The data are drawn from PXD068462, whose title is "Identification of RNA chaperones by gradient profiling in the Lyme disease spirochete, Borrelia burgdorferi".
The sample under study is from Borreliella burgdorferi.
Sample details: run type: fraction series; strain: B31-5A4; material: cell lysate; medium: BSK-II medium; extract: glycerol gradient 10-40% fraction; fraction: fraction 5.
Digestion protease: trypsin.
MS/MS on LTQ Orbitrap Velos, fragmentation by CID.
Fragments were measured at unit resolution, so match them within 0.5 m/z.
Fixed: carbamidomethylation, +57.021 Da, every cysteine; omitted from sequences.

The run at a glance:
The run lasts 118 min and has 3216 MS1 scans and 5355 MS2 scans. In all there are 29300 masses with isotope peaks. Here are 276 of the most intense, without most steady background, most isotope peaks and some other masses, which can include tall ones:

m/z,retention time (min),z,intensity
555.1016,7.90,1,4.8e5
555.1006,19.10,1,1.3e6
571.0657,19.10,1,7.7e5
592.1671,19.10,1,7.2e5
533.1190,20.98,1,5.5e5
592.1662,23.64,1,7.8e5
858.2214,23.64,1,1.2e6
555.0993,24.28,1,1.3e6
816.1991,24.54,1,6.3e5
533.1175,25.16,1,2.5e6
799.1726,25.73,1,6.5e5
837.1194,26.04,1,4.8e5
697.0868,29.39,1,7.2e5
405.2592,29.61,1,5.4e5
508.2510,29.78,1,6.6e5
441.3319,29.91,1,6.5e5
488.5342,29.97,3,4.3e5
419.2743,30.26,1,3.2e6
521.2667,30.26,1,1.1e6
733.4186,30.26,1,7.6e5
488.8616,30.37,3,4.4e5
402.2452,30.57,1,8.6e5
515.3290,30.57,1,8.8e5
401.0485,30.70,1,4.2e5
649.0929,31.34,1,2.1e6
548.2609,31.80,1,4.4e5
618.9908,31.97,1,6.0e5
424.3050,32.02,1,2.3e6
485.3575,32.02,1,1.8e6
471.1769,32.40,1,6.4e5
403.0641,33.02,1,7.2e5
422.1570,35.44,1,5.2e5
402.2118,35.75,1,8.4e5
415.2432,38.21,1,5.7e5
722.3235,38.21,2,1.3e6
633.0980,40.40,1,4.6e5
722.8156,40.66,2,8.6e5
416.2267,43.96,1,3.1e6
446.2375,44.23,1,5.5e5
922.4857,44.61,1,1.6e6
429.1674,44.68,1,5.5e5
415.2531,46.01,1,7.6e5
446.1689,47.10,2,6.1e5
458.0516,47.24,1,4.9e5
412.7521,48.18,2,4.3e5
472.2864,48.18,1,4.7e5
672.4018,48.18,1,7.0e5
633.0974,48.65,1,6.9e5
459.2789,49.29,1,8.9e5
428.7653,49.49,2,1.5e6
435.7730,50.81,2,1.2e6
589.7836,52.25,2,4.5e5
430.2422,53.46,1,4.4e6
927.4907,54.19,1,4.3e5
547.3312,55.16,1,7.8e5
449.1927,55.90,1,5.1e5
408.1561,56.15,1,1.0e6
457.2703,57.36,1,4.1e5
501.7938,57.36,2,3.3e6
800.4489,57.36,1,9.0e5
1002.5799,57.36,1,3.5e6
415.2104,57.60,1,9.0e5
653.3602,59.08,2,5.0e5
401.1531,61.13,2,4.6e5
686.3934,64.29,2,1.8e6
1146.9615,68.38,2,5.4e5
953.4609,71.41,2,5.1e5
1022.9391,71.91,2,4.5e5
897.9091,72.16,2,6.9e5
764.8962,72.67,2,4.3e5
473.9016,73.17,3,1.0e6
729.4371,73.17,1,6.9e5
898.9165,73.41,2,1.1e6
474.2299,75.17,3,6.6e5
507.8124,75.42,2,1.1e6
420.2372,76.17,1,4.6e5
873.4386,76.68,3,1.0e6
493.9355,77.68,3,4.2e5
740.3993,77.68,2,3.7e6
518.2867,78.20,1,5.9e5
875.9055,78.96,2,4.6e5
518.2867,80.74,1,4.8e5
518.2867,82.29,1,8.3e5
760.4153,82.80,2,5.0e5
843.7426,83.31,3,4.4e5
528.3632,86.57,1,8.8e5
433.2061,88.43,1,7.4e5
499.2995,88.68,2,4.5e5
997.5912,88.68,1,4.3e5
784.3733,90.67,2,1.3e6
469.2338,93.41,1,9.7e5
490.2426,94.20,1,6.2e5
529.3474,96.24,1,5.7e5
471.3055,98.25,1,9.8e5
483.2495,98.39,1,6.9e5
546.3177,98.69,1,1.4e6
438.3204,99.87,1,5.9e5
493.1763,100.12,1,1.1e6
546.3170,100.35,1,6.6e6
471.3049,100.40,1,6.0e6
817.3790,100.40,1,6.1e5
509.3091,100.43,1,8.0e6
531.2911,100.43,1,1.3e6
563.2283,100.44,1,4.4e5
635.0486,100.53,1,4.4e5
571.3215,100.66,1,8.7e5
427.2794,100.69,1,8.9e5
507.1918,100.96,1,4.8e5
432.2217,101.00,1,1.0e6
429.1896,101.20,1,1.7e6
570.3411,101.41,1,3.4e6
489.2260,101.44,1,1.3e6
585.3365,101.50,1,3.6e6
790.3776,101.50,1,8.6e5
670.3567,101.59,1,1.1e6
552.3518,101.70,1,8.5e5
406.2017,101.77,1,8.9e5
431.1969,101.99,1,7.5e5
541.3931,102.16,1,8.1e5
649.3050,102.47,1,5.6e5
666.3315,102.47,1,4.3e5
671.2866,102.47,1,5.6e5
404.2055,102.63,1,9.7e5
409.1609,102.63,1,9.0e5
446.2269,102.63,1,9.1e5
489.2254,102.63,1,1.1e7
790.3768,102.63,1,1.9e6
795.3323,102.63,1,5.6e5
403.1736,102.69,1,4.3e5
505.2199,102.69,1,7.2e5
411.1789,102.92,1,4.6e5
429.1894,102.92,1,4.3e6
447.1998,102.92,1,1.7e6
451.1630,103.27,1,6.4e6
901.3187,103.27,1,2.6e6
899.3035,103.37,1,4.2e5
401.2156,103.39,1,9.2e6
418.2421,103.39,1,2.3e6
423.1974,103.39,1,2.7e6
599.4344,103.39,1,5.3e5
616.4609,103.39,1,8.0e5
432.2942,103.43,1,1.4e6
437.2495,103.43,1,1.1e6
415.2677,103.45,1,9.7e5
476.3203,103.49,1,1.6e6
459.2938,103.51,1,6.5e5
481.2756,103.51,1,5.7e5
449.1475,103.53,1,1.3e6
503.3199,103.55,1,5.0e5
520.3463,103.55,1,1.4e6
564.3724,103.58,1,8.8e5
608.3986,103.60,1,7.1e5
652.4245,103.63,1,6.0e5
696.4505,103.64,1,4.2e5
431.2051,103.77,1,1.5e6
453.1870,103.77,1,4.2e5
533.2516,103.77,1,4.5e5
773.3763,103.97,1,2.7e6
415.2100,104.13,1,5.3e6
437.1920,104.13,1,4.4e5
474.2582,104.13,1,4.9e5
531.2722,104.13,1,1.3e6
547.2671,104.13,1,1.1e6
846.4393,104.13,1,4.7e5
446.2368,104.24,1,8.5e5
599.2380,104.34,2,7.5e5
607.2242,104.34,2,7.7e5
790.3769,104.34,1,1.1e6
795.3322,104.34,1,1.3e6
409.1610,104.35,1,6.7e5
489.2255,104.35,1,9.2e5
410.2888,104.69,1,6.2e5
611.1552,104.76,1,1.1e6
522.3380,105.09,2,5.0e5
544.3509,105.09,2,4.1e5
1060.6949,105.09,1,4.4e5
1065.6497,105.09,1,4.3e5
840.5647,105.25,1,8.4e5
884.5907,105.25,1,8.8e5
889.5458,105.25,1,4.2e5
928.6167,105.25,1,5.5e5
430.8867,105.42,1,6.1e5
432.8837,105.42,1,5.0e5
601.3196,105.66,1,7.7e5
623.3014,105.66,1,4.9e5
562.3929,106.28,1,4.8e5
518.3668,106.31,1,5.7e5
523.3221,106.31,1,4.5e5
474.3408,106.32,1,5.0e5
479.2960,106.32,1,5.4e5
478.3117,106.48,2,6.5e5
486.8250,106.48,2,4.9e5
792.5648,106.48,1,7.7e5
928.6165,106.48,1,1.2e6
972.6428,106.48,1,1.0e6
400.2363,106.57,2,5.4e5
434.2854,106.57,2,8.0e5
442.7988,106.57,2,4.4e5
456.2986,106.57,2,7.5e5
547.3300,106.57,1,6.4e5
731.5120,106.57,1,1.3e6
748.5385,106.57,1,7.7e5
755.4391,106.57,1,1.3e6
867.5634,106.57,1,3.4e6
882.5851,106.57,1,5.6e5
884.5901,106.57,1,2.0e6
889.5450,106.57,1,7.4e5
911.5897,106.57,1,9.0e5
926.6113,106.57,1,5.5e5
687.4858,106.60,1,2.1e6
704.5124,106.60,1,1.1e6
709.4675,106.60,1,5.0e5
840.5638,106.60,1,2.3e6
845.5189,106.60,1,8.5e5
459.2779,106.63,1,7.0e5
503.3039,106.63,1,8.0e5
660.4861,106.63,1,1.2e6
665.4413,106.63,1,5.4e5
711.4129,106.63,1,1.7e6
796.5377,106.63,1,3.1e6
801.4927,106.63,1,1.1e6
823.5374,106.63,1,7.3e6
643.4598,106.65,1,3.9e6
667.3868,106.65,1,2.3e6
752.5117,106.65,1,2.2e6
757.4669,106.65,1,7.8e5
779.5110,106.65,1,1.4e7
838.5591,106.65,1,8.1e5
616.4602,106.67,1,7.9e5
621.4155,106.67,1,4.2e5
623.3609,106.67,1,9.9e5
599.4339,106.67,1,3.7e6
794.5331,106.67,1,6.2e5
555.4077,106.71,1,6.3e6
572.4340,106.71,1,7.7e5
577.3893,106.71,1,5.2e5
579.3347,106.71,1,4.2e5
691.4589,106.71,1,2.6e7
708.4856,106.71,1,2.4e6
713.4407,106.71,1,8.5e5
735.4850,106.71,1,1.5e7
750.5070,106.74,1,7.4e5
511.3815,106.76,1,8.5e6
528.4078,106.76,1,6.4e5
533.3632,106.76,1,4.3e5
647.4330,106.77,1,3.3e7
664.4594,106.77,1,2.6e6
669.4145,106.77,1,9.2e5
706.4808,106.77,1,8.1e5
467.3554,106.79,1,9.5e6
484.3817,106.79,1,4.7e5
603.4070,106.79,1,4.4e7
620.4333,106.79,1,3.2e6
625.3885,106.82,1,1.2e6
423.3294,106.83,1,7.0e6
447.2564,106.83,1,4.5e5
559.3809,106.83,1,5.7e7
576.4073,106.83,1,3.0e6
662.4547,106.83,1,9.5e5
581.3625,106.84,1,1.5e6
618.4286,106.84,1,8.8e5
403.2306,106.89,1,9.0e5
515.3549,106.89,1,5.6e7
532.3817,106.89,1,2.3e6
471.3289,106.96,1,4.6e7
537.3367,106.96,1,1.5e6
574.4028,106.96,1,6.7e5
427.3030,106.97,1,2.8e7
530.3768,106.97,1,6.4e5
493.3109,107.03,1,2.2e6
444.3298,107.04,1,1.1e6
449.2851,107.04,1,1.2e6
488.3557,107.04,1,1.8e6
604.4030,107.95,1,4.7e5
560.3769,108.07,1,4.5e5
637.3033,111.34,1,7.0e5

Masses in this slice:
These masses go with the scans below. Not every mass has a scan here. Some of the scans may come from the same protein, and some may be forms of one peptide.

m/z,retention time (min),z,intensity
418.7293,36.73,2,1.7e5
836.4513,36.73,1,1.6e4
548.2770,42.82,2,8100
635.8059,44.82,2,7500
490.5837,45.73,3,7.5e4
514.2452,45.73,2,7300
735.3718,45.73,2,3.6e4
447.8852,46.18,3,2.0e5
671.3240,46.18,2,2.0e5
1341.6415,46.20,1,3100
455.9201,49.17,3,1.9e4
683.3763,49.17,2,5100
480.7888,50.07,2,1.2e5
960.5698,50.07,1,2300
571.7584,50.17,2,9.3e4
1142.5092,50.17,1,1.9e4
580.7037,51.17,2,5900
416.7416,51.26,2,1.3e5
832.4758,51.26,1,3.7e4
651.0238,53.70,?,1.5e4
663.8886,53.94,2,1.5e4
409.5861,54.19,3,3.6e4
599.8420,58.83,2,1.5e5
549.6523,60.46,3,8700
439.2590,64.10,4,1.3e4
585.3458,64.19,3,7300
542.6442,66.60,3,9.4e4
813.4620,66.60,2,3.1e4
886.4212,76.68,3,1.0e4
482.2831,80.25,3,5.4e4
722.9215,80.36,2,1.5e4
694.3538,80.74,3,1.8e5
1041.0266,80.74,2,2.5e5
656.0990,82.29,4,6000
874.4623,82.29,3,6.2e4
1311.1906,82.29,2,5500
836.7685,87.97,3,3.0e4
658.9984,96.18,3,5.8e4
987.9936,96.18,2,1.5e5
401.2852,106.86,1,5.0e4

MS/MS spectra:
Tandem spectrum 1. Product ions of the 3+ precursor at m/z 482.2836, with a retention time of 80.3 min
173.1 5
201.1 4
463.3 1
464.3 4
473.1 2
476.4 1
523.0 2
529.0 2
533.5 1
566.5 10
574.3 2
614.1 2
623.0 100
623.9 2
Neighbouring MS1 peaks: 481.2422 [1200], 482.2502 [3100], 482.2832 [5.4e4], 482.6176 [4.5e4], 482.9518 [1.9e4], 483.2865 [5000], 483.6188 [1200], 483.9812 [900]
Top hit: SLLSGVEKLSNAVK
Estimated probability: 90%
Source protein: Chaperonin GroEL (groEL, P0C923)
Labelled peaks: 566.5 (y11++), 623.0 (y12++), 201.1 (b2), 464.3 (b9++), 173.1 (a2)

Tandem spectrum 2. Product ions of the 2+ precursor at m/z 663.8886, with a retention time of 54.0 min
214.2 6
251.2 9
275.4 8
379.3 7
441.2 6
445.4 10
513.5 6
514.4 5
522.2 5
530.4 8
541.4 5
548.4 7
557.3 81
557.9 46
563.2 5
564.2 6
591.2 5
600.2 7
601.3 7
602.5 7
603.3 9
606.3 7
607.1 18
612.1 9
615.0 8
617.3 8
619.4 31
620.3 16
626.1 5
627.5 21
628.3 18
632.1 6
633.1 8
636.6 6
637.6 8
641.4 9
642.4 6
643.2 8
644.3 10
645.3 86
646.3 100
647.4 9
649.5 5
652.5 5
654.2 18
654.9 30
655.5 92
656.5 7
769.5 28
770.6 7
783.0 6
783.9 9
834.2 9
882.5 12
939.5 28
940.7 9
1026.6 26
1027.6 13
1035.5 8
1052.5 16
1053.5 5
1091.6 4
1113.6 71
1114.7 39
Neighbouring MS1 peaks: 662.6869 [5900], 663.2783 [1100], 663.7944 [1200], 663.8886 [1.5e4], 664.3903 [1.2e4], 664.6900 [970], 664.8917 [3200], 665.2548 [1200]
Top hit: NVSSGINPIGIKK
Estimated probability: 99%
Source protein: Chaperonin GroEL (groEL, P0C923)
Labelled peaks: 275.4 (y2), 445.4 (y4), 655.5 (y6), 1026.6 (y10), 1113.6 (y11), 557.3 (y11++), 607.1 (y12++), 214.2 (b2), 1052.5 (b11), 654.2 (b7-H2O), 1035.5 (b11-NH3), 530.4 (a6), 644.3 (a7), 769.5 (y7 or b8), 882.5 (y8 or b9), 939.5 (b10 or y9), 654.9 (p-H2O++), 656.5 (y6 isotope), 1027.6 (y10 isotope), 1053.5 (b11 isotope), 1114.7 (y11 isotope)

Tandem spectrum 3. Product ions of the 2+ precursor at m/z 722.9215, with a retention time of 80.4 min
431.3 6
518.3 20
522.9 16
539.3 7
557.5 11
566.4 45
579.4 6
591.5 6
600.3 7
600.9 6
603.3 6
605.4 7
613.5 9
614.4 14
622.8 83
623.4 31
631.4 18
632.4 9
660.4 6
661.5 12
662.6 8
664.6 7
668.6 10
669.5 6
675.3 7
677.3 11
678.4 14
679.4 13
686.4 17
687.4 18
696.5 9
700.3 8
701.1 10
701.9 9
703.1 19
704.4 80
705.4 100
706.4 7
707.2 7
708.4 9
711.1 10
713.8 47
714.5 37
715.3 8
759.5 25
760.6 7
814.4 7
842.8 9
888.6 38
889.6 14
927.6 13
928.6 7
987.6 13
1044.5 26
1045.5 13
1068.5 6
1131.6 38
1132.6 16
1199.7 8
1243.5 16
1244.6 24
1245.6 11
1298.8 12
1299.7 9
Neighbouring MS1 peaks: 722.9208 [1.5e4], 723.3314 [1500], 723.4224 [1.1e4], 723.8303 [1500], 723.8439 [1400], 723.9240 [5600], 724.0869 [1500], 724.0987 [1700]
Top hit: SLLSGVEKLSNAVK
Estimated probability: 99%
Source protein: Chaperonin GroEL (groEL, P0C923)
Labelled peaks: 431.3 (y4), 518.3 (y5), 631.4 (y6), 759.5 (y7), 888.6 (y8), 987.6 (y9), 1044.5 (y10), 522.9 (y10++), 1131.6 (y11), 566.4 (y11++), 1244.6 (y12), 622.8 (y12++), 686.4 (b7), 814.4 (b8), 927.6 (b9), 1199.7 (b12), 600.3 (b12++), 1298.8 (b13), 539.3 (b6-H2O), 557.5 (b6 or y11-H2O++), 713.8 (p-H2O++), 632.4 (y6 isotope), 760.6 (y7 isotope), 889.6 (y8 isotope), 928.6 (b9 isotope), 1045.5 (y10 isotope), 1132.6 (y11 isotope), 1245.6 (y12 isotope), 1299.7 (b13 isotope)

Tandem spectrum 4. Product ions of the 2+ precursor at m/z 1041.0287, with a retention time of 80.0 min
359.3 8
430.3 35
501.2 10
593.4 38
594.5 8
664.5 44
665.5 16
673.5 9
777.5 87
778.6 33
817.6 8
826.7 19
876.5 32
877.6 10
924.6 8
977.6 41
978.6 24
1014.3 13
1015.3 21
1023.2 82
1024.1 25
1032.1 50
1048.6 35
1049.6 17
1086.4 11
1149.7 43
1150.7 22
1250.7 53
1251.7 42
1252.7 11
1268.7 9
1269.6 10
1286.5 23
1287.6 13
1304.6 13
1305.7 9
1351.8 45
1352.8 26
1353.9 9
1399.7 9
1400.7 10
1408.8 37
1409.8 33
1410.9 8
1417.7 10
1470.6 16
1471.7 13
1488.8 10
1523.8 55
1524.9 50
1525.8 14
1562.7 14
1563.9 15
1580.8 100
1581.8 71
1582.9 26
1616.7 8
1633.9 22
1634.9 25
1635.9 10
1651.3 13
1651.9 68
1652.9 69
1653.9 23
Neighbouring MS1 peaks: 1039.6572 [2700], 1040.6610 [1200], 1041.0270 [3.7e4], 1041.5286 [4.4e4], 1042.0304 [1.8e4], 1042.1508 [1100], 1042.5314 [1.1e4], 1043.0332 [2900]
Top hit: TNDVAGDGTTTATVLAYAIAR
Estimated probability: 99%
Source protein: Chaperonin GroEL (groEL, P0C923)
Labelled peaks: 359.3 (y3), 430.3 (y4), 593.4 (y5), 664.5 (y6), 777.5 (y7), 876.5 (y8), 977.6 (y9), 1048.6 (y10), 1149.7 (y11), 1250.7 (y12), 1351.8 (y13), 1408.8 (y14), 1523.8 (y15), 1580.8 (y16), 1651.9 (y17), 826.7 (y17++), 501.2 (b5), 1304.6 (b14), 1417.7 (b15), 1488.8 (b16), 1563.9 (y16-NH3), 817.6 (y17-H2O++), 924.6 (y19-H2O++), 1086.4 (b12-H2O), 1286.5 (b14-H2O), 1399.7 (b15-H2O), 1400.7 (b15-NH3), 1633.9 (y17-H2O or b17-H2O), 1634.9 (y17-NH3 or b17-NH3), 1032.1 (p-H2O++), 594.5 (y5 isotope), 665.5 (y6 isotope), 778.6 (y7 isotope), 877.6 (y8 isotope), 978.6 (y9 isotope), 1049.6 (y10 isotope), 1150.7 (y11 isotope), 1251.7 (y12 isotope), 1305.7 (b14 isotope), 1352.8 (y13 isotope), 1409.8 (y14 isotope), 1524.9 (y15 isotope), 1581.8 (y16 isotope), 1652.9 (y17 isotope)

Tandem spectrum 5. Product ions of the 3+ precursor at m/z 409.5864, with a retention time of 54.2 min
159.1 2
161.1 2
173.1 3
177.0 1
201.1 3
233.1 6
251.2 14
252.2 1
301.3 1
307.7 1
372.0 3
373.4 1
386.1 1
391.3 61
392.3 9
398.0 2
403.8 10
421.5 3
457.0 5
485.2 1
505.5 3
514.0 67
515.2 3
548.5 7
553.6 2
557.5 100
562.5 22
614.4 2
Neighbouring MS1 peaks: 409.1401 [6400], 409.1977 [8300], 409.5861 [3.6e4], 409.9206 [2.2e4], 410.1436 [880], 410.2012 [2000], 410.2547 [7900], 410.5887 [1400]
Top hit: LSNAVKVTLGPK
Estimated probability: 99%
Source protein: Chaperonin GroEL (groEL, P0C923)
Labelled peaks: 614.4 (y6), 421.5 (y8++), 457.0 (y9++), 514.0 (y10++), 557.5 (y11++), 201.1 (b2), 485.2 (b5), 173.1 (a2), 403.8 (p-H2O+++)

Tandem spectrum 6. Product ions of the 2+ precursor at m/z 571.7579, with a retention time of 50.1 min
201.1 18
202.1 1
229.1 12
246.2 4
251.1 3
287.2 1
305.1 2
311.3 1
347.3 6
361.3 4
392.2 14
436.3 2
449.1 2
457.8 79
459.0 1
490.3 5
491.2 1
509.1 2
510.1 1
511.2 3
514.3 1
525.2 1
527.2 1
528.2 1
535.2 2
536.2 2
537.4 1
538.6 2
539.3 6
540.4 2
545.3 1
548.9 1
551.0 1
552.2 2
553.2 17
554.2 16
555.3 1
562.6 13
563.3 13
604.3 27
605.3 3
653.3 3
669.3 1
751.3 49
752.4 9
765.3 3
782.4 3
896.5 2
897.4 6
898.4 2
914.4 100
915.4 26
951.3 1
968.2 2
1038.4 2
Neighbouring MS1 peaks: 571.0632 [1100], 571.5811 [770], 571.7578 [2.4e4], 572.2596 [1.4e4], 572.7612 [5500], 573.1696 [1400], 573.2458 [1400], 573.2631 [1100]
Top hit: DIYFNEDAR
Estimated probability: 99%
Source protein: Chaperonin GroEL (groEL, P0C923)
Labelled peaks: 246.2 (y2), 361.3 (y3), 490.3 (y4), 604.3 (y5), 751.3 (y6), 914.4 (y7), 457.8 (y7++), 229.1 (b2), 392.2 (b3), 539.3 (b4), 653.3 (b5), 782.4 (b6), 765.3 (b6-NH3), 201.1 (a2), 511.2 (a4), 562.6 (p-H2O++), 491.2 (y4 isotope), 540.4 (b4 isotope), 605.3 (y5 isotope), 752.4 (y6 isotope), 915.4 (y7 isotope)

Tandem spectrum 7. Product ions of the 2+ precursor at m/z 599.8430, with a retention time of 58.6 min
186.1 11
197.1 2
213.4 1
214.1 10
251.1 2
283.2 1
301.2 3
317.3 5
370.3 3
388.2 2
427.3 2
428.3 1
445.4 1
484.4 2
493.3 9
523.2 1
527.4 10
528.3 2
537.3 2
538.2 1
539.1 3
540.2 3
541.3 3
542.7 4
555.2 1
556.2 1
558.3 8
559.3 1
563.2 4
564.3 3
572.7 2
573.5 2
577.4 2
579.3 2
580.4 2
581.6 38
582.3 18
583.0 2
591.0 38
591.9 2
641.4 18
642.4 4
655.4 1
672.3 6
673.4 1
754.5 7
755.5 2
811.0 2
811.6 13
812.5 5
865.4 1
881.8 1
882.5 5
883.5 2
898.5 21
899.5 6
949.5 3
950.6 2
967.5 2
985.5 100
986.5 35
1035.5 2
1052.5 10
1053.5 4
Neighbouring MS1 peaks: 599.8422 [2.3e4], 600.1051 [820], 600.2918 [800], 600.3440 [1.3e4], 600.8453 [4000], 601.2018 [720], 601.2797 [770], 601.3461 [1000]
Against scan 2, this peptide measures about 128.09 Da lighter. Recurring here: scan 2's b2 and b11. Shifted by that mass, divided by the ion's charge: that scan's y4 to 317.3 (y3 here), y6 to 527.4 (y5 here), y10 to 898.5 (y9 here), y11 to 985.5 (y10 here), y11++ to 493.3 (y10++ here).
Top hit: NVSSGINPIGIK
Estimated probability: 99%
Source protein: Chaperonin GroEL (groEL, P0C923)
Labelled peaks: 317.3 (y3), 527.4 (y5), 641.4 (y6), 754.5 (y7), 811.6 (y8), 898.5 (y9), 985.5 (y10), 493.3 (y10++), 214.1 (b2), 301.2 (b3), 558.3 (b6), 672.3 (b7), 882.5 (b9), 1052.5 (b11), 370.3 (b4-H2O), 540.2 (b6-H2O), 186.1 (a2), 591.0 (p-H2O++), 528.3 (y5 isotope), 559.3 (b6 isotope), 642.4 (y6 isotope), 673.4 (b7 isotope), 755.5 (y7 isotope), 812.5 (y8 isotope), 883.5 (b9 isotope), 899.5 (y9 isotope), 986.5 (y10 isotope), 1053.5 (b11 isotope)

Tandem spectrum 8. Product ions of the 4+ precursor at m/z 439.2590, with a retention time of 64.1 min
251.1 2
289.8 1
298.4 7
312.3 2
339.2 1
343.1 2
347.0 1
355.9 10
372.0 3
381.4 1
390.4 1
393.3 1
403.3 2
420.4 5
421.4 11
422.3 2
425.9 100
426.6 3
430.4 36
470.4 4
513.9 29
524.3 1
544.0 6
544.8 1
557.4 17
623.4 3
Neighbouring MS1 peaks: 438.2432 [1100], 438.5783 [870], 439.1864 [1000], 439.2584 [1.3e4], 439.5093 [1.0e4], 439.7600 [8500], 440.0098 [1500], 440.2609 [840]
Top hit: EGLKNVSSGINPIGIKK
Estimated probability: 60%
Close rivals: anything else (prob. 40%)
Source protein: Chaperonin GroEL (groEL, P0C923), if the peptide is right
Labelled peaks: 470.4 (y9++), 513.9 (y10++), 557.4 (y11++), 372.0 (y11+++), 623.4 (b6-H2O), 355.9 (b7-H2O++)

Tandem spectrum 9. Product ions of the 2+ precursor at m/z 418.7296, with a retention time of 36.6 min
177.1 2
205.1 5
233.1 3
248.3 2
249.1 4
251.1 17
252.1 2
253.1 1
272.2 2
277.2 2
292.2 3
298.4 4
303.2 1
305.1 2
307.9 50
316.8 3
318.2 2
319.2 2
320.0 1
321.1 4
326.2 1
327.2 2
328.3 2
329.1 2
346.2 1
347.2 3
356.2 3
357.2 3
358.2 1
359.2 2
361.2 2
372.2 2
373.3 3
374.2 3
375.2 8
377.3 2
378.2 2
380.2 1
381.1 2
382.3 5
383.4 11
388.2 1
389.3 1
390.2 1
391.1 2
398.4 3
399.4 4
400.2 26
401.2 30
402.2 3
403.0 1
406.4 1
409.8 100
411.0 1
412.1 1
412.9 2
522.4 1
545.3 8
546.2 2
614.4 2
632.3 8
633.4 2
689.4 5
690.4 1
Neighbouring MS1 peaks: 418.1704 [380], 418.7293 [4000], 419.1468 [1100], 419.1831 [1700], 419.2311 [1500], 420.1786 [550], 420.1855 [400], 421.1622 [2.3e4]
Top hit: FGSPTVTK
Estimated probability: 90%
Source protein: Chaperonin GroEL (groEL, P0C923)
Labelled peaks: 347.2 (y3), 545.3 (y5), 632.3 (y6), 689.4 (y7), 205.1 (b2), 292.2 (b3), 614.4 (y6-H2O), 307.9 (y6-H2O++), 177.1 (a2), 361.2 (a4), 409.8 (p-H2O++), 546.2 (y5 isotope), 633.4 (y6 isotope), 690.4 (y7 isotope)

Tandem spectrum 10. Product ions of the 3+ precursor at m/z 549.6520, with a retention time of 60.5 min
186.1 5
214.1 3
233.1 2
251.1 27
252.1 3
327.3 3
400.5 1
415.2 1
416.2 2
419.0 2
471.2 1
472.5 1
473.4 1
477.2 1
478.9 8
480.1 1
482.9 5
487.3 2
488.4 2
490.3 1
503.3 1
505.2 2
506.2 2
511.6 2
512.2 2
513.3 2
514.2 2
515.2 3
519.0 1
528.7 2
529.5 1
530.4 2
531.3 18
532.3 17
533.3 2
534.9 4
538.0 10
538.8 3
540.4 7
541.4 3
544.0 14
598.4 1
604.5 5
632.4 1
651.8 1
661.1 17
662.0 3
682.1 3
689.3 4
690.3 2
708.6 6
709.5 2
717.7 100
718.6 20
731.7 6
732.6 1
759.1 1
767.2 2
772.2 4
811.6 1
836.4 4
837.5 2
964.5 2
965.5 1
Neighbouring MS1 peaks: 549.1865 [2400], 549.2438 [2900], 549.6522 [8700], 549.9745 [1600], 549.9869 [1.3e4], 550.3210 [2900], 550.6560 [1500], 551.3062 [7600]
Top hit: NVLIDKKFGSPTVTK
Estimated probability: 98%
Source protein: Chaperonin GroEL (groEL, P0C923)
Labelled peaks: 689.3 (y7), 836.4 (y8), 482.9 (y9++), 604.5 (y11++), 661.1 (y12++), 717.7 (y13++), 214.1 (b2), 327.3 (b3), 186.1 (a2), 538.0 (y10-H2O++ or b5-NH3), 544.0 (p-H2O+++), 690.3 (y7 isotope), 837.5 (y8 isotope)

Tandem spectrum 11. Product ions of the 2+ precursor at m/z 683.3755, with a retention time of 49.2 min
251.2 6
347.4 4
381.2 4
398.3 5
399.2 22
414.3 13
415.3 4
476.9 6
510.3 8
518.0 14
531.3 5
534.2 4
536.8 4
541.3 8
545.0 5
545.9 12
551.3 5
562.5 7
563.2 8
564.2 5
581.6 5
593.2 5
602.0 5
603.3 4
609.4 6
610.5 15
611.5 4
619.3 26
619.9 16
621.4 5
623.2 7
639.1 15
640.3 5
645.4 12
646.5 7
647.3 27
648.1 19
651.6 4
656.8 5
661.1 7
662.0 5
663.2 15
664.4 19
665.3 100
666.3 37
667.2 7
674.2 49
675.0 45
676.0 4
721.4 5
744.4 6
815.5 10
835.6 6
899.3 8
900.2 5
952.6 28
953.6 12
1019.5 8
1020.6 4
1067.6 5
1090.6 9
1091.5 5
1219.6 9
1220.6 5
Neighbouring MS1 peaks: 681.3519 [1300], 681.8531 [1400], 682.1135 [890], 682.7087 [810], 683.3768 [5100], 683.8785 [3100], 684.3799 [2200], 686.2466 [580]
Top hit: KGIDHAVNLAAEK
Estimated probability: 99%
Source protein: Chaperonin GroEL (groEL, P0C923)
Labelled peaks: 531.3 (y5), 645.4 (y6), 744.4 (y7), 815.5 (y8), 952.6 (y9), 476.9 (y9++), 1067.6 (y10), 619.3 (y12++), 414.3 (b4), 551.3 (b5), 721.4 (b7), 835.6 (b8), 1019.5 (b10), 1090.6 (b11), 545.9 (b11++), 1219.6 (b12), 610.5 (b12++ or y12-H2O++), 674.2 (p-H2O++), 415.3 (b4 isotope), 953.6 (y9 isotope), 1020.6 (b10 isotope), 1091.5 (b11 isotope)

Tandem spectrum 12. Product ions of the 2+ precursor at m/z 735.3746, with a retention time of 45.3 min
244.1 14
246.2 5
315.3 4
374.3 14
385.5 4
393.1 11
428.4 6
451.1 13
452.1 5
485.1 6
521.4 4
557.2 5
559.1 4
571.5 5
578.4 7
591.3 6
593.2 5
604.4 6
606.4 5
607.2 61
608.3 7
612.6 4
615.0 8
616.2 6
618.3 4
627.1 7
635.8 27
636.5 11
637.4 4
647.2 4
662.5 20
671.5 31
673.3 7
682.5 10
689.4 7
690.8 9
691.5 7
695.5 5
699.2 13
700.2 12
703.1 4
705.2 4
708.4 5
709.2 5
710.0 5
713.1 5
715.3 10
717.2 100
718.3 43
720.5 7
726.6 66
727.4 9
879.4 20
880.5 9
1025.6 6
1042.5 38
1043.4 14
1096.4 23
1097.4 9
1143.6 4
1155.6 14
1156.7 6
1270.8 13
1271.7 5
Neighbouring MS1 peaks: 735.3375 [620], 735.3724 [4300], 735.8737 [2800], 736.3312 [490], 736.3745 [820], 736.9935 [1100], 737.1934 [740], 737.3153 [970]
Top hit: AKDIYFNEDARK
Estimated probability: 99%
Source protein: Chaperonin GroEL (groEL, P0C923)
Labelled peaks: 374.3 (y3), 618.3 (y5), 879.4 (y7), 1042.5 (y8), 1155.6 (y9), 578.4 (y9++), 1270.8 (y10), 635.8 (y10++), 591.3 (b5), 1096.4 (b9), 662.5 (b11++), 715.3 (y6-NH3), 690.8 (y11-H2O++), 720.5 (b6-H2O), 726.6 (p-H2O++), 880.5 (y7 isotope), 1043.4 (y8 isotope), 1097.4 (b9 isotope), 1156.7 (y9 isotope), 1271.7 (y10 isotope)

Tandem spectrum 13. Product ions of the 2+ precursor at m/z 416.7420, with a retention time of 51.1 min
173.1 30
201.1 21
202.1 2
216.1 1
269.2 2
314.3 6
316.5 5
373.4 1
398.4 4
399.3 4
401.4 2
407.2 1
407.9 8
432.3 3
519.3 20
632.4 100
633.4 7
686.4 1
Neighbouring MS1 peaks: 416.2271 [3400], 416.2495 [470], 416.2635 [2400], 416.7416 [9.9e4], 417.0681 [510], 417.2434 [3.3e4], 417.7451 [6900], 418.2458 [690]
Against scan 3, the neutral mass is about 612.36 Da lighter. The peaks in common include scan 3's b7. Moved by the same mass: that scan's y10 to 432.3 (y4 here), y11 to 519.3 (y5 here), y12 to 632.4 (y6 here).
Top hit: SLLSGVEK
Estimated probability: 99%
Source protein: Chaperonin GroEL (groEL, P0C923)
Labelled peaks: 432.3 (y4), 519.3 (y5), 632.4 (y6), 201.1 (b2), 314.3 (b3), 401.4 (b4), 686.4 (b7), 173.1 (a2), 407.9 (p-H2O++), 633.4 (y6 isotope)

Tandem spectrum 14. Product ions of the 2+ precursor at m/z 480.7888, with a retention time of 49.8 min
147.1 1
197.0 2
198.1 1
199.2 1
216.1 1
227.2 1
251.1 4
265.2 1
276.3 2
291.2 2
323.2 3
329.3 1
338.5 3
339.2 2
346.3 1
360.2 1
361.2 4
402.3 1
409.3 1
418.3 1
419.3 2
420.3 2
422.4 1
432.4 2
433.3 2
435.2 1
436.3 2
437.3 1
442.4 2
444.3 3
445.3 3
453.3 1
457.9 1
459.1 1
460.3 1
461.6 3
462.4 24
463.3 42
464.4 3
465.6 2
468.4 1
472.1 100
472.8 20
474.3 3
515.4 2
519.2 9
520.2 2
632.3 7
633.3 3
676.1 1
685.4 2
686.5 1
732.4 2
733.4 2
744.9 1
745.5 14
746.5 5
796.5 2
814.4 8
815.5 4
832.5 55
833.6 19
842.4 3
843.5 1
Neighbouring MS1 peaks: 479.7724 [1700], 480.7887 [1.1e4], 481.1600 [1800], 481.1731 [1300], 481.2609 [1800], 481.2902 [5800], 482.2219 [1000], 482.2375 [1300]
Compared with scan 13, the neutral mass is about 128.09 Da heavier. Shared peaks include that scan's y4, y5 and y6.
Top hit: KSLLSGVEK
Estimated probability: 99%
Source protein: Chaperonin GroEL (groEL, P0C923)
Labelled peaks: 432.4 (y4), 519.2 (y5), 632.3 (y6), 745.5 (y7), 832.5 (y8), 685.4 (b7), 251.1 (y5-H2O++), 472.1 (p-H2O++), 520.2 (y5 isotope), 633.3 (y6 isotope), 686.5 (b7 isotope), 746.5 (y7 isotope), 833.6 (y8 isotope)

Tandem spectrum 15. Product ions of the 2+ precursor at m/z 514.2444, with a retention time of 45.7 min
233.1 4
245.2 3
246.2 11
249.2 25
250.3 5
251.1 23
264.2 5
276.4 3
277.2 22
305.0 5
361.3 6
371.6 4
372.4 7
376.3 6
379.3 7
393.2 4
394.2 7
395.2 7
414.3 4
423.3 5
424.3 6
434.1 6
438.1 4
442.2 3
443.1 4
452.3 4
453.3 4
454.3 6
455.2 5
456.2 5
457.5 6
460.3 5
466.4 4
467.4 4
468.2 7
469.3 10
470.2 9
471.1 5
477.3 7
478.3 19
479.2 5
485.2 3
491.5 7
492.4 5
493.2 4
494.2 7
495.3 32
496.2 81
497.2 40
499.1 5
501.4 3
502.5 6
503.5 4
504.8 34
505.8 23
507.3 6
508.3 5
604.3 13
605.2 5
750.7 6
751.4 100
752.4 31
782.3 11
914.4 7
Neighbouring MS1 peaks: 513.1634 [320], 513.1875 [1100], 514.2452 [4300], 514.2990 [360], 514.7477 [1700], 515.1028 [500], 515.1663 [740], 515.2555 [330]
Relative to scan 6, this peptide measures about 115.03 Da lighter. Recurring here: that scan's y2, y3, y5, y6 and y7. Moved by the same mass: that scan's b3 to 277.2 (b2 here), b4 to 424.3 (b3 here).
Top hit: IYFNEDAR
Estimated probability: 99%
Source protein: Chaperonin GroEL (groEL, P0C923)
Labelled peaks: 246.2 (y2), 361.3 (y3), 604.3 (y5), 751.4 (y6), 914.4 (y7), 277.2 (b2), 424.3 (b3), 782.3 (b6), 249.2 (a2), 504.8 (p-H2O++), 605.2 (y5 isotope), 752.4 (y6 isotope)

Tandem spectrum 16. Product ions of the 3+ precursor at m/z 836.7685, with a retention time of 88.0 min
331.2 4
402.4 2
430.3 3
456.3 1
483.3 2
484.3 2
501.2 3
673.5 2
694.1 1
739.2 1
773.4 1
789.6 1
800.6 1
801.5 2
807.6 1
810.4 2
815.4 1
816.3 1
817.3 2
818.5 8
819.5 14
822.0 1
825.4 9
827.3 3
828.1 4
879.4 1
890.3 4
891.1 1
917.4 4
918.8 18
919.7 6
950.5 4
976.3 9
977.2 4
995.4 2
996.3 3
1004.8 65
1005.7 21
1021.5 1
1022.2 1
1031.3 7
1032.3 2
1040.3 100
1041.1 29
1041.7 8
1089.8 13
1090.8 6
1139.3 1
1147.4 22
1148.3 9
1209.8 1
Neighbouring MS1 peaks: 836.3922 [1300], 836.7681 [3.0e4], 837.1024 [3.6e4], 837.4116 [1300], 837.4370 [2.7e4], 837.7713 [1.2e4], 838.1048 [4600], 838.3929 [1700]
Top hit: TNDVAGDGTTTATVLAYAIAREGLK
Estimated probability: 90%
Source protein: Chaperonin GroEL (groEL, P0C923)
Labelled peaks: 890.3 (y17++), 976.3 (y19++), 1004.8 (y20++), 1040.3 (y21++), 1089.8 (y22++), 1147.4 (y23++), 331.2 (b3), 430.3 (b4), 501.2 (b5), 1031.3 (y21-H2O++), 402.4 (a4), 918.8 (y18++ or b19++)

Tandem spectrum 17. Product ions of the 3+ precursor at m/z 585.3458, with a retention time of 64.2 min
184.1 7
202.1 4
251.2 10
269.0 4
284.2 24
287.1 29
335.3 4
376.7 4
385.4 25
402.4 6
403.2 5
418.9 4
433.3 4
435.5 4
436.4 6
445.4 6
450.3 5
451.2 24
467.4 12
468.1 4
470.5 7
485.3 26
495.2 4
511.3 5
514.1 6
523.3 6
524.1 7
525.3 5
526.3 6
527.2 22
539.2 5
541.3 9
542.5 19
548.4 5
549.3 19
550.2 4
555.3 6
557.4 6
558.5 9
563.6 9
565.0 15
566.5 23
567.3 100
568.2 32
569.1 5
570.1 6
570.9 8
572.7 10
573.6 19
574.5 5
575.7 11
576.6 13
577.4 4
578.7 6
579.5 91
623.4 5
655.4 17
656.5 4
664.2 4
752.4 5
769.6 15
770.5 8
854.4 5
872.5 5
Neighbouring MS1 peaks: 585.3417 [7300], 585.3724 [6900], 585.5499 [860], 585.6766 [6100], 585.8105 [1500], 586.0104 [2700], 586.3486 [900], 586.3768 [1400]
Top hit: EGLKNVSSGINPIGIKK
Estimated probability: 99%
Source protein: Chaperonin GroEL (groEL, P0C923)
Labelled peaks: 445.4 (y4), 558.5 (y5), 769.6 (y7), 385.4 (y7++), 470.5 (y9++), 514.1 (y10++), 557.4 (y11++), 872.5 (b9), 623.4 (b6-H2O), 541.3 (b11-H2O++ or y5-NH3), 542.5 (b5 or y16+++), 655.4 (y6 or b13++), 579.5 (p-H2O+++), 770.5 (y7 isotope)

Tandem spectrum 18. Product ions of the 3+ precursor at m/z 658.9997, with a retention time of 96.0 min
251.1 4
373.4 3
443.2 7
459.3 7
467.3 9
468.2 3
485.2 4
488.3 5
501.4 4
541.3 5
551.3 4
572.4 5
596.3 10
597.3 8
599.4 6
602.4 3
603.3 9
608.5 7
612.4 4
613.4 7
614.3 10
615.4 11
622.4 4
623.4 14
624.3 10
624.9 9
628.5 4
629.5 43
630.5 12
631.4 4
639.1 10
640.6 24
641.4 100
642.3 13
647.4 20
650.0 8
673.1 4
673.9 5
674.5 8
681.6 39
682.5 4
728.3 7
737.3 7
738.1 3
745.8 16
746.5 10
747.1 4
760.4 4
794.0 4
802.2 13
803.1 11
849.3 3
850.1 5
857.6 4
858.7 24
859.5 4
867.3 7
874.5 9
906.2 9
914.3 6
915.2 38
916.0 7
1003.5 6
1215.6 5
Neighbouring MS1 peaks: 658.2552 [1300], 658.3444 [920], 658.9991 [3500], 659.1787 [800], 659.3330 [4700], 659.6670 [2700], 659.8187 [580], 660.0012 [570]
Top hit: EIELENPFENMGAQLLK
Estimated probability: 99%
Source protein: Chaperonin GroEL (groEL, P0C923)
Labelled peaks: 373.4 (y3), 501.4 (y4), 572.4 (y5), 629.5 (y6), 760.4 (y7), 874.5 (y8), 1003.5 (y9), 681.6 (y12++), 745.8 (y13++), 485.2 (b4), 614.3 (b5), 728.3 (b6), 551.3 (b9++), 1215.6 (b10), 608.5 (b10++), 673.9 (b11++), 858.7 (b15++), 915.2 (b16++), 612.4 (y6-NH3), 615.4 (y11-H2O++), 467.3 (b4-H2O), 596.3 (b5-H2O), 906.2 (b16-H2O++), 802.2 (b14++ or y14++), 468.2 (b4-H2O isotope), 630.5 (y6 isotope)

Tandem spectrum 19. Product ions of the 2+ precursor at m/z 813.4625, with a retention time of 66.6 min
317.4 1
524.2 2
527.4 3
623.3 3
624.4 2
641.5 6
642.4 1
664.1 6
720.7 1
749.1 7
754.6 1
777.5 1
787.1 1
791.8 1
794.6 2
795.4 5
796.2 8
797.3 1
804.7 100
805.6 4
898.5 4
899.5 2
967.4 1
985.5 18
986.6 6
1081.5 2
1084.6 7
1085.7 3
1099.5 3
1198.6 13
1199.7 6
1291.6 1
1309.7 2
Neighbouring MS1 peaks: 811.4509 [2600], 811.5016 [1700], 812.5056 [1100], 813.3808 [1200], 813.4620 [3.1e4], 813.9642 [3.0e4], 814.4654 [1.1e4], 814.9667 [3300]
Against scan 7, the neutral mass is about 427.24 Da heavier. Recurring here: scan 7's y5 and y9. Shifted by that mass: scan 7's b7 to 1099.5 (b11 here).
Top hit: EGLKNVSSGINPIGIK
Estimated probability: 99%
Source protein: Chaperonin GroEL (groEL, P0C923)
Labelled peaks: 527.4 (y5), 898.5 (y9), 1084.6 (y11), 1198.6 (y12), 664.1 (y13++), 749.1 (y15++), 1099.5 (b11), 985.5 (y10 or b10), 804.7 (p-H2O++), 899.5 (y9 isotope), 1085.7 (y11 isotope), 1199.7 (y12 isotope)

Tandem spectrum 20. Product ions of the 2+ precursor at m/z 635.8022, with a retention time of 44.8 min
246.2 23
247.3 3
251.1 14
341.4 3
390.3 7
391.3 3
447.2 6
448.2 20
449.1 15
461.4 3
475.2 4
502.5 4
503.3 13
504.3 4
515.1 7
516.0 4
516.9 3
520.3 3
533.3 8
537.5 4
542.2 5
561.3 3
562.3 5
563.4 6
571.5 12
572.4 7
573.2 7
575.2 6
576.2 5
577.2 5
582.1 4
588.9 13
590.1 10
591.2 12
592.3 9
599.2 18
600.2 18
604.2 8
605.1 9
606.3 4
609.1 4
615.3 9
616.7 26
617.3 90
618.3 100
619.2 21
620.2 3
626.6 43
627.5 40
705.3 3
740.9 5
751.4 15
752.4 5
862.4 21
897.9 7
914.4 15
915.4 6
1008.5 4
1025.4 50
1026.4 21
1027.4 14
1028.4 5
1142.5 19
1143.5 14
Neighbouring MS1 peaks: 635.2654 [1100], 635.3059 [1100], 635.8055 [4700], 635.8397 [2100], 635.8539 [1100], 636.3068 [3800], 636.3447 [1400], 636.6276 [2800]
Compared with scan 6, the neutral mass is about 128.09 Da heavier. Shared peaks include that scan's y2, y5, y6 and y7. Shifted by that mass: that scan's b3 to 520.3 (b4 here).
Top hit: KDIYFNEDAR
Estimated probability: 99%
Source protein: Chaperonin GroEL (groEL, P0C923)
Labelled peaks: 246.2 (y2), 604.2 (y5), 751.4 (y6), 914.4 (y7), 1142.5 (y9), 520.3 (b4), 1025.4 (b8), 503.3 (b4-NH3), 1008.5 (b8-NH3), 626.6 (p-H2O++), 504.3 (b4-NH3 isotope), 752.4 (y6 isotope), 915.4 (y7 isotope), 1026.4 (b8 isotope), 1143.5 (y9 isotope)

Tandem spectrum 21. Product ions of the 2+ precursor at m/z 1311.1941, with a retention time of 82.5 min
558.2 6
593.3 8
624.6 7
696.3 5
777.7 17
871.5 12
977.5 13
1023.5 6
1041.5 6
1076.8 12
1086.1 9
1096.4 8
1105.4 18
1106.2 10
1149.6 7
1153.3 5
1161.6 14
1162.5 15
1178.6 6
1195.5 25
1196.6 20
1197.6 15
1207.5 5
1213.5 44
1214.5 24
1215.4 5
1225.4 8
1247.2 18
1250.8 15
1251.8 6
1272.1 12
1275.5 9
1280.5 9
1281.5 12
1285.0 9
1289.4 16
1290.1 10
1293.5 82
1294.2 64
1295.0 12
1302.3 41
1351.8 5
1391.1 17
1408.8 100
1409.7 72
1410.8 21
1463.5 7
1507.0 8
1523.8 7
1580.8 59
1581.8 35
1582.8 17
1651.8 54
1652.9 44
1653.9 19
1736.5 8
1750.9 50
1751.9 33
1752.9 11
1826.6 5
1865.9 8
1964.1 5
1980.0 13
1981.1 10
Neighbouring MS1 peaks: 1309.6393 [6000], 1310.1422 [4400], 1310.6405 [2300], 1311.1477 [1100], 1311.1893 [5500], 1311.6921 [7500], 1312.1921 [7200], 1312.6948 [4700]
Compared with scan 4, the neutral mass is about 540.33 Da heavier. Shared peaks include that scan's y9, y11, y12, y13, y14, y15, y16 and y17. Moved by the same mass: scan 4's b5 to 1041.5 (b10 here).
Top hit: EVAIKTNDVAGDGTTTATVLAYAIAR
Estimated probability: 99%
Source protein: Chaperonin GroEL (groEL, P0C923)
Labelled peaks: 593.3 (y5), 977.5 (y9), 1149.6 (y11), 1250.8 (y12), 1351.8 (y13), 1408.8 (y14), 1523.8 (y15), 1580.8 (y16), 1651.8 (y17), 1750.9 (y18), 1865.9 (y19), 1980.0 (y20), 1161.6 (y23++), 871.5 (b8), 1041.5 (b10), 1213.5 (b12), 1023.5 (b10-H2O), 1195.5 (b12-H2O), 1302.3 (p-H2O++), 1214.5 (b12 isotope), 1251.8 (y12 isotope), 1409.7 (y14 isotope), 1581.8 (y16 isotope), 1652.9 (y17 isotope), 1751.9 (y18 isotope), 1981.1 (y20 isotope)

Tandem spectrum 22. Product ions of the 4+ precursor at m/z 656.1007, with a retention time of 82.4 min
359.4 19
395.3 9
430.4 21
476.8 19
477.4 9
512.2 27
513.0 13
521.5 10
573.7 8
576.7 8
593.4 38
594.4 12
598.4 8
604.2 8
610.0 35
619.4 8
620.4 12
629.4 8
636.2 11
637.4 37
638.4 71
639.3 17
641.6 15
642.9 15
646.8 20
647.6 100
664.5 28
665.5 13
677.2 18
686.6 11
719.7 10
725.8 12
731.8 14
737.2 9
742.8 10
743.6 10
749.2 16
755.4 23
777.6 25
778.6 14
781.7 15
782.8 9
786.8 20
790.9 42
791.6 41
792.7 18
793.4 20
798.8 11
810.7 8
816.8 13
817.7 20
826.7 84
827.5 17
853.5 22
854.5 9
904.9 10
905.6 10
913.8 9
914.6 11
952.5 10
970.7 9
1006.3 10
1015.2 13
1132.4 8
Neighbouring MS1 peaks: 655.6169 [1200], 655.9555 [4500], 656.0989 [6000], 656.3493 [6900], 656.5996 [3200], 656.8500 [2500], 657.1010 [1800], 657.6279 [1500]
Compared with scan 4, this peptide measures about 540.33 Da heavier. Recurring here: scan 4's y3, y4, y5, y6, y7 and y17++.
Top hit: EVAIKTNDVAGDGTTTATVLAYAIAR
Estimated probability: 90%
Source protein: Chaperonin GroEL (groEL, P0C923)
Labelled peaks: 359.4 (y3), 430.4 (y4), 593.4 (y5), 664.5 (y6), 777.6 (y7), 790.9 (y16++), 826.7 (y17++), 521.5 (b10++), 636.2 (b13++), 686.6 (b14++), 1015.2 (b21++), 1132.4 (b23++), 395.3 (b4-H2O), 598.4 (b12-H2O++), 737.2 (b15++ or y22+++), 970.7 (b20-H2O++ or b9), 594.4 (y5 isotope), 665.5 (y6 isotope), 778.6 (y7 isotope)

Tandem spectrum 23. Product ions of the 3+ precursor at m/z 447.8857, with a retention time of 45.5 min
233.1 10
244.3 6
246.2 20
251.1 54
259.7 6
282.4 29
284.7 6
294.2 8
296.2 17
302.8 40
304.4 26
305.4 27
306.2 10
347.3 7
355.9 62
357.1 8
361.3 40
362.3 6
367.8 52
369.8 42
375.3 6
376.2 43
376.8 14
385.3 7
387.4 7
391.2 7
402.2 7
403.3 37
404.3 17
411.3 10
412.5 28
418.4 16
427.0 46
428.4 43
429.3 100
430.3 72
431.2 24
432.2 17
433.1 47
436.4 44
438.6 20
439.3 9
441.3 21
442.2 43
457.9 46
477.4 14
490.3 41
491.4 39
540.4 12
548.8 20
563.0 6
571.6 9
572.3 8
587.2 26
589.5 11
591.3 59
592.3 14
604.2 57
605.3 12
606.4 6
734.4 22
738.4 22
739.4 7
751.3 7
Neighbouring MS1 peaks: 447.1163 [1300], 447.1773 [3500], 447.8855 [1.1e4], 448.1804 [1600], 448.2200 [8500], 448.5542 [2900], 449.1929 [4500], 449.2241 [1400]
Compared with scan 20, the neutral mass is about 71.05 Da heavier. Recurring here: scan 20's y2, y5 and y6. Shifted by that mass: scan 20's b4 to 591.3 (b5 here).
Top hit: AKDIYFNEDAR
Estimated probability: 99%
Source protein: Chaperonin GroEL (groEL, P0C923)
Labelled peaks: 246.2 (y2), 361.3 (y3), 490.3 (y4), 604.2 (y5), 302.8 (y5++), 751.3 (y6), 376.2 (y6++), 457.9 (y7++), 428.4 (b4), 591.3 (b5), 296.2 (b5++), 738.4 (b6), 369.8 (b6++), 427.0 (b7++), 548.8 (b9++), 411.3 (b4-NH3), 442.2 (p-H2O+++), 362.3 (y3 isotope), 592.3 (b5 isotope), 605.3 (y5 isotope), 739.4 (b6 isotope)

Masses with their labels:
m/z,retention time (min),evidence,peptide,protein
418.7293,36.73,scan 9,FGSPTVTK,groEL
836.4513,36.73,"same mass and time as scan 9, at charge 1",FGSPTVTK,groEL
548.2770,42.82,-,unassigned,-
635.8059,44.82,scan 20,KDIYFNEDAR,groEL
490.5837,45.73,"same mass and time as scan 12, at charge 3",AKDIYFNEDARK,groEL
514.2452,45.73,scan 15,IYFNEDAR,groEL
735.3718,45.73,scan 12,AKDIYFNEDARK,groEL
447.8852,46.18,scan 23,AKDIYFNEDAR,groEL
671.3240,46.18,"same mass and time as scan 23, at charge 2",AKDIYFNEDAR,groEL
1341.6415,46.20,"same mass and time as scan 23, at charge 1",AKDIYFNEDAR,groEL
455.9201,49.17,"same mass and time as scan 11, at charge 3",KGIDHAVNLAAEK,groEL
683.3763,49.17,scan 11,KGIDHAVNLAAEK,groEL
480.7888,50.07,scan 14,KSLLSGVEK,groEL
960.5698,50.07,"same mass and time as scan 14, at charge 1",KSLLSGVEK,groEL
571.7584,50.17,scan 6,DIYFNEDAR,groEL
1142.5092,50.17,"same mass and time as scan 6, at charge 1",DIYFNEDAR,groEL
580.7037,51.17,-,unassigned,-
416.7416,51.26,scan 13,SLLSGVEK,groEL
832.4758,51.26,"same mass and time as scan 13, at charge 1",SLLSGVEK,groEL
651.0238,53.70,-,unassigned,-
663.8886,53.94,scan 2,NVSSGINPIGIKK,groEL
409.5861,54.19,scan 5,LSNAVKVTLGPK,groEL
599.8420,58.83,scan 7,NVSSGINPIGIK,groEL
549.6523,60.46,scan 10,NVLIDKKFGSPTVTK,groEL
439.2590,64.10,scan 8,EGLKNVSSGINPIGIKK (uncertain),"groEL, if the peptide is right"
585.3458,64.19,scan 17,EGLKNVSSGINPIGIKK,groEL
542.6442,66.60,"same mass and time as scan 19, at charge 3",EGLKNVSSGINPIGIK,groEL
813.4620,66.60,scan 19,EGLKNVSSGINPIGIK,groEL
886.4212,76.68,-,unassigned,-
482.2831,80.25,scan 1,SLLSGVEKLSNAVK,groEL
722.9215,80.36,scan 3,SLLSGVEKLSNAVK,groEL
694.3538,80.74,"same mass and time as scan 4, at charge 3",TNDVAGDGTTTATVLAYAIAR,groEL
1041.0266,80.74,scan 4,TNDVAGDGTTTATVLAYAIAR,groEL
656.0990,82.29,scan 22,EVAIKTNDVAGDGTTTATVLAYAIAR,groEL
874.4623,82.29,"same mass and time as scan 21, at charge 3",EVAIKTNDVAGDGTTTATVLAYAIAR,groEL
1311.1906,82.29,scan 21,EVAIKTNDVAGDGTTTATVLAYAIAR,groEL
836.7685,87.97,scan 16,TNDVAGDGTTTATVLAYAIAREGLK,groEL
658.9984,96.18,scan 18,EIELENPFENMGAQLLK,groEL
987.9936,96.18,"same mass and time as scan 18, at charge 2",EIELENPFENMGAQLLK,groEL
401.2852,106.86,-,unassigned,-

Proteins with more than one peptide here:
- Scans 1, 2, 3, 4, 5, 6, 7, 9, 10, 11, 12, 13, 14, 15, 16, 17, 18, 19, 20, 21, 22 and 23: 20 peptides of Chaperonin GroEL (groEL, P0C923). These scans cover residues 2-33, 36-50 and 58-129 of its 545 residues. Scan 8 may belong here too.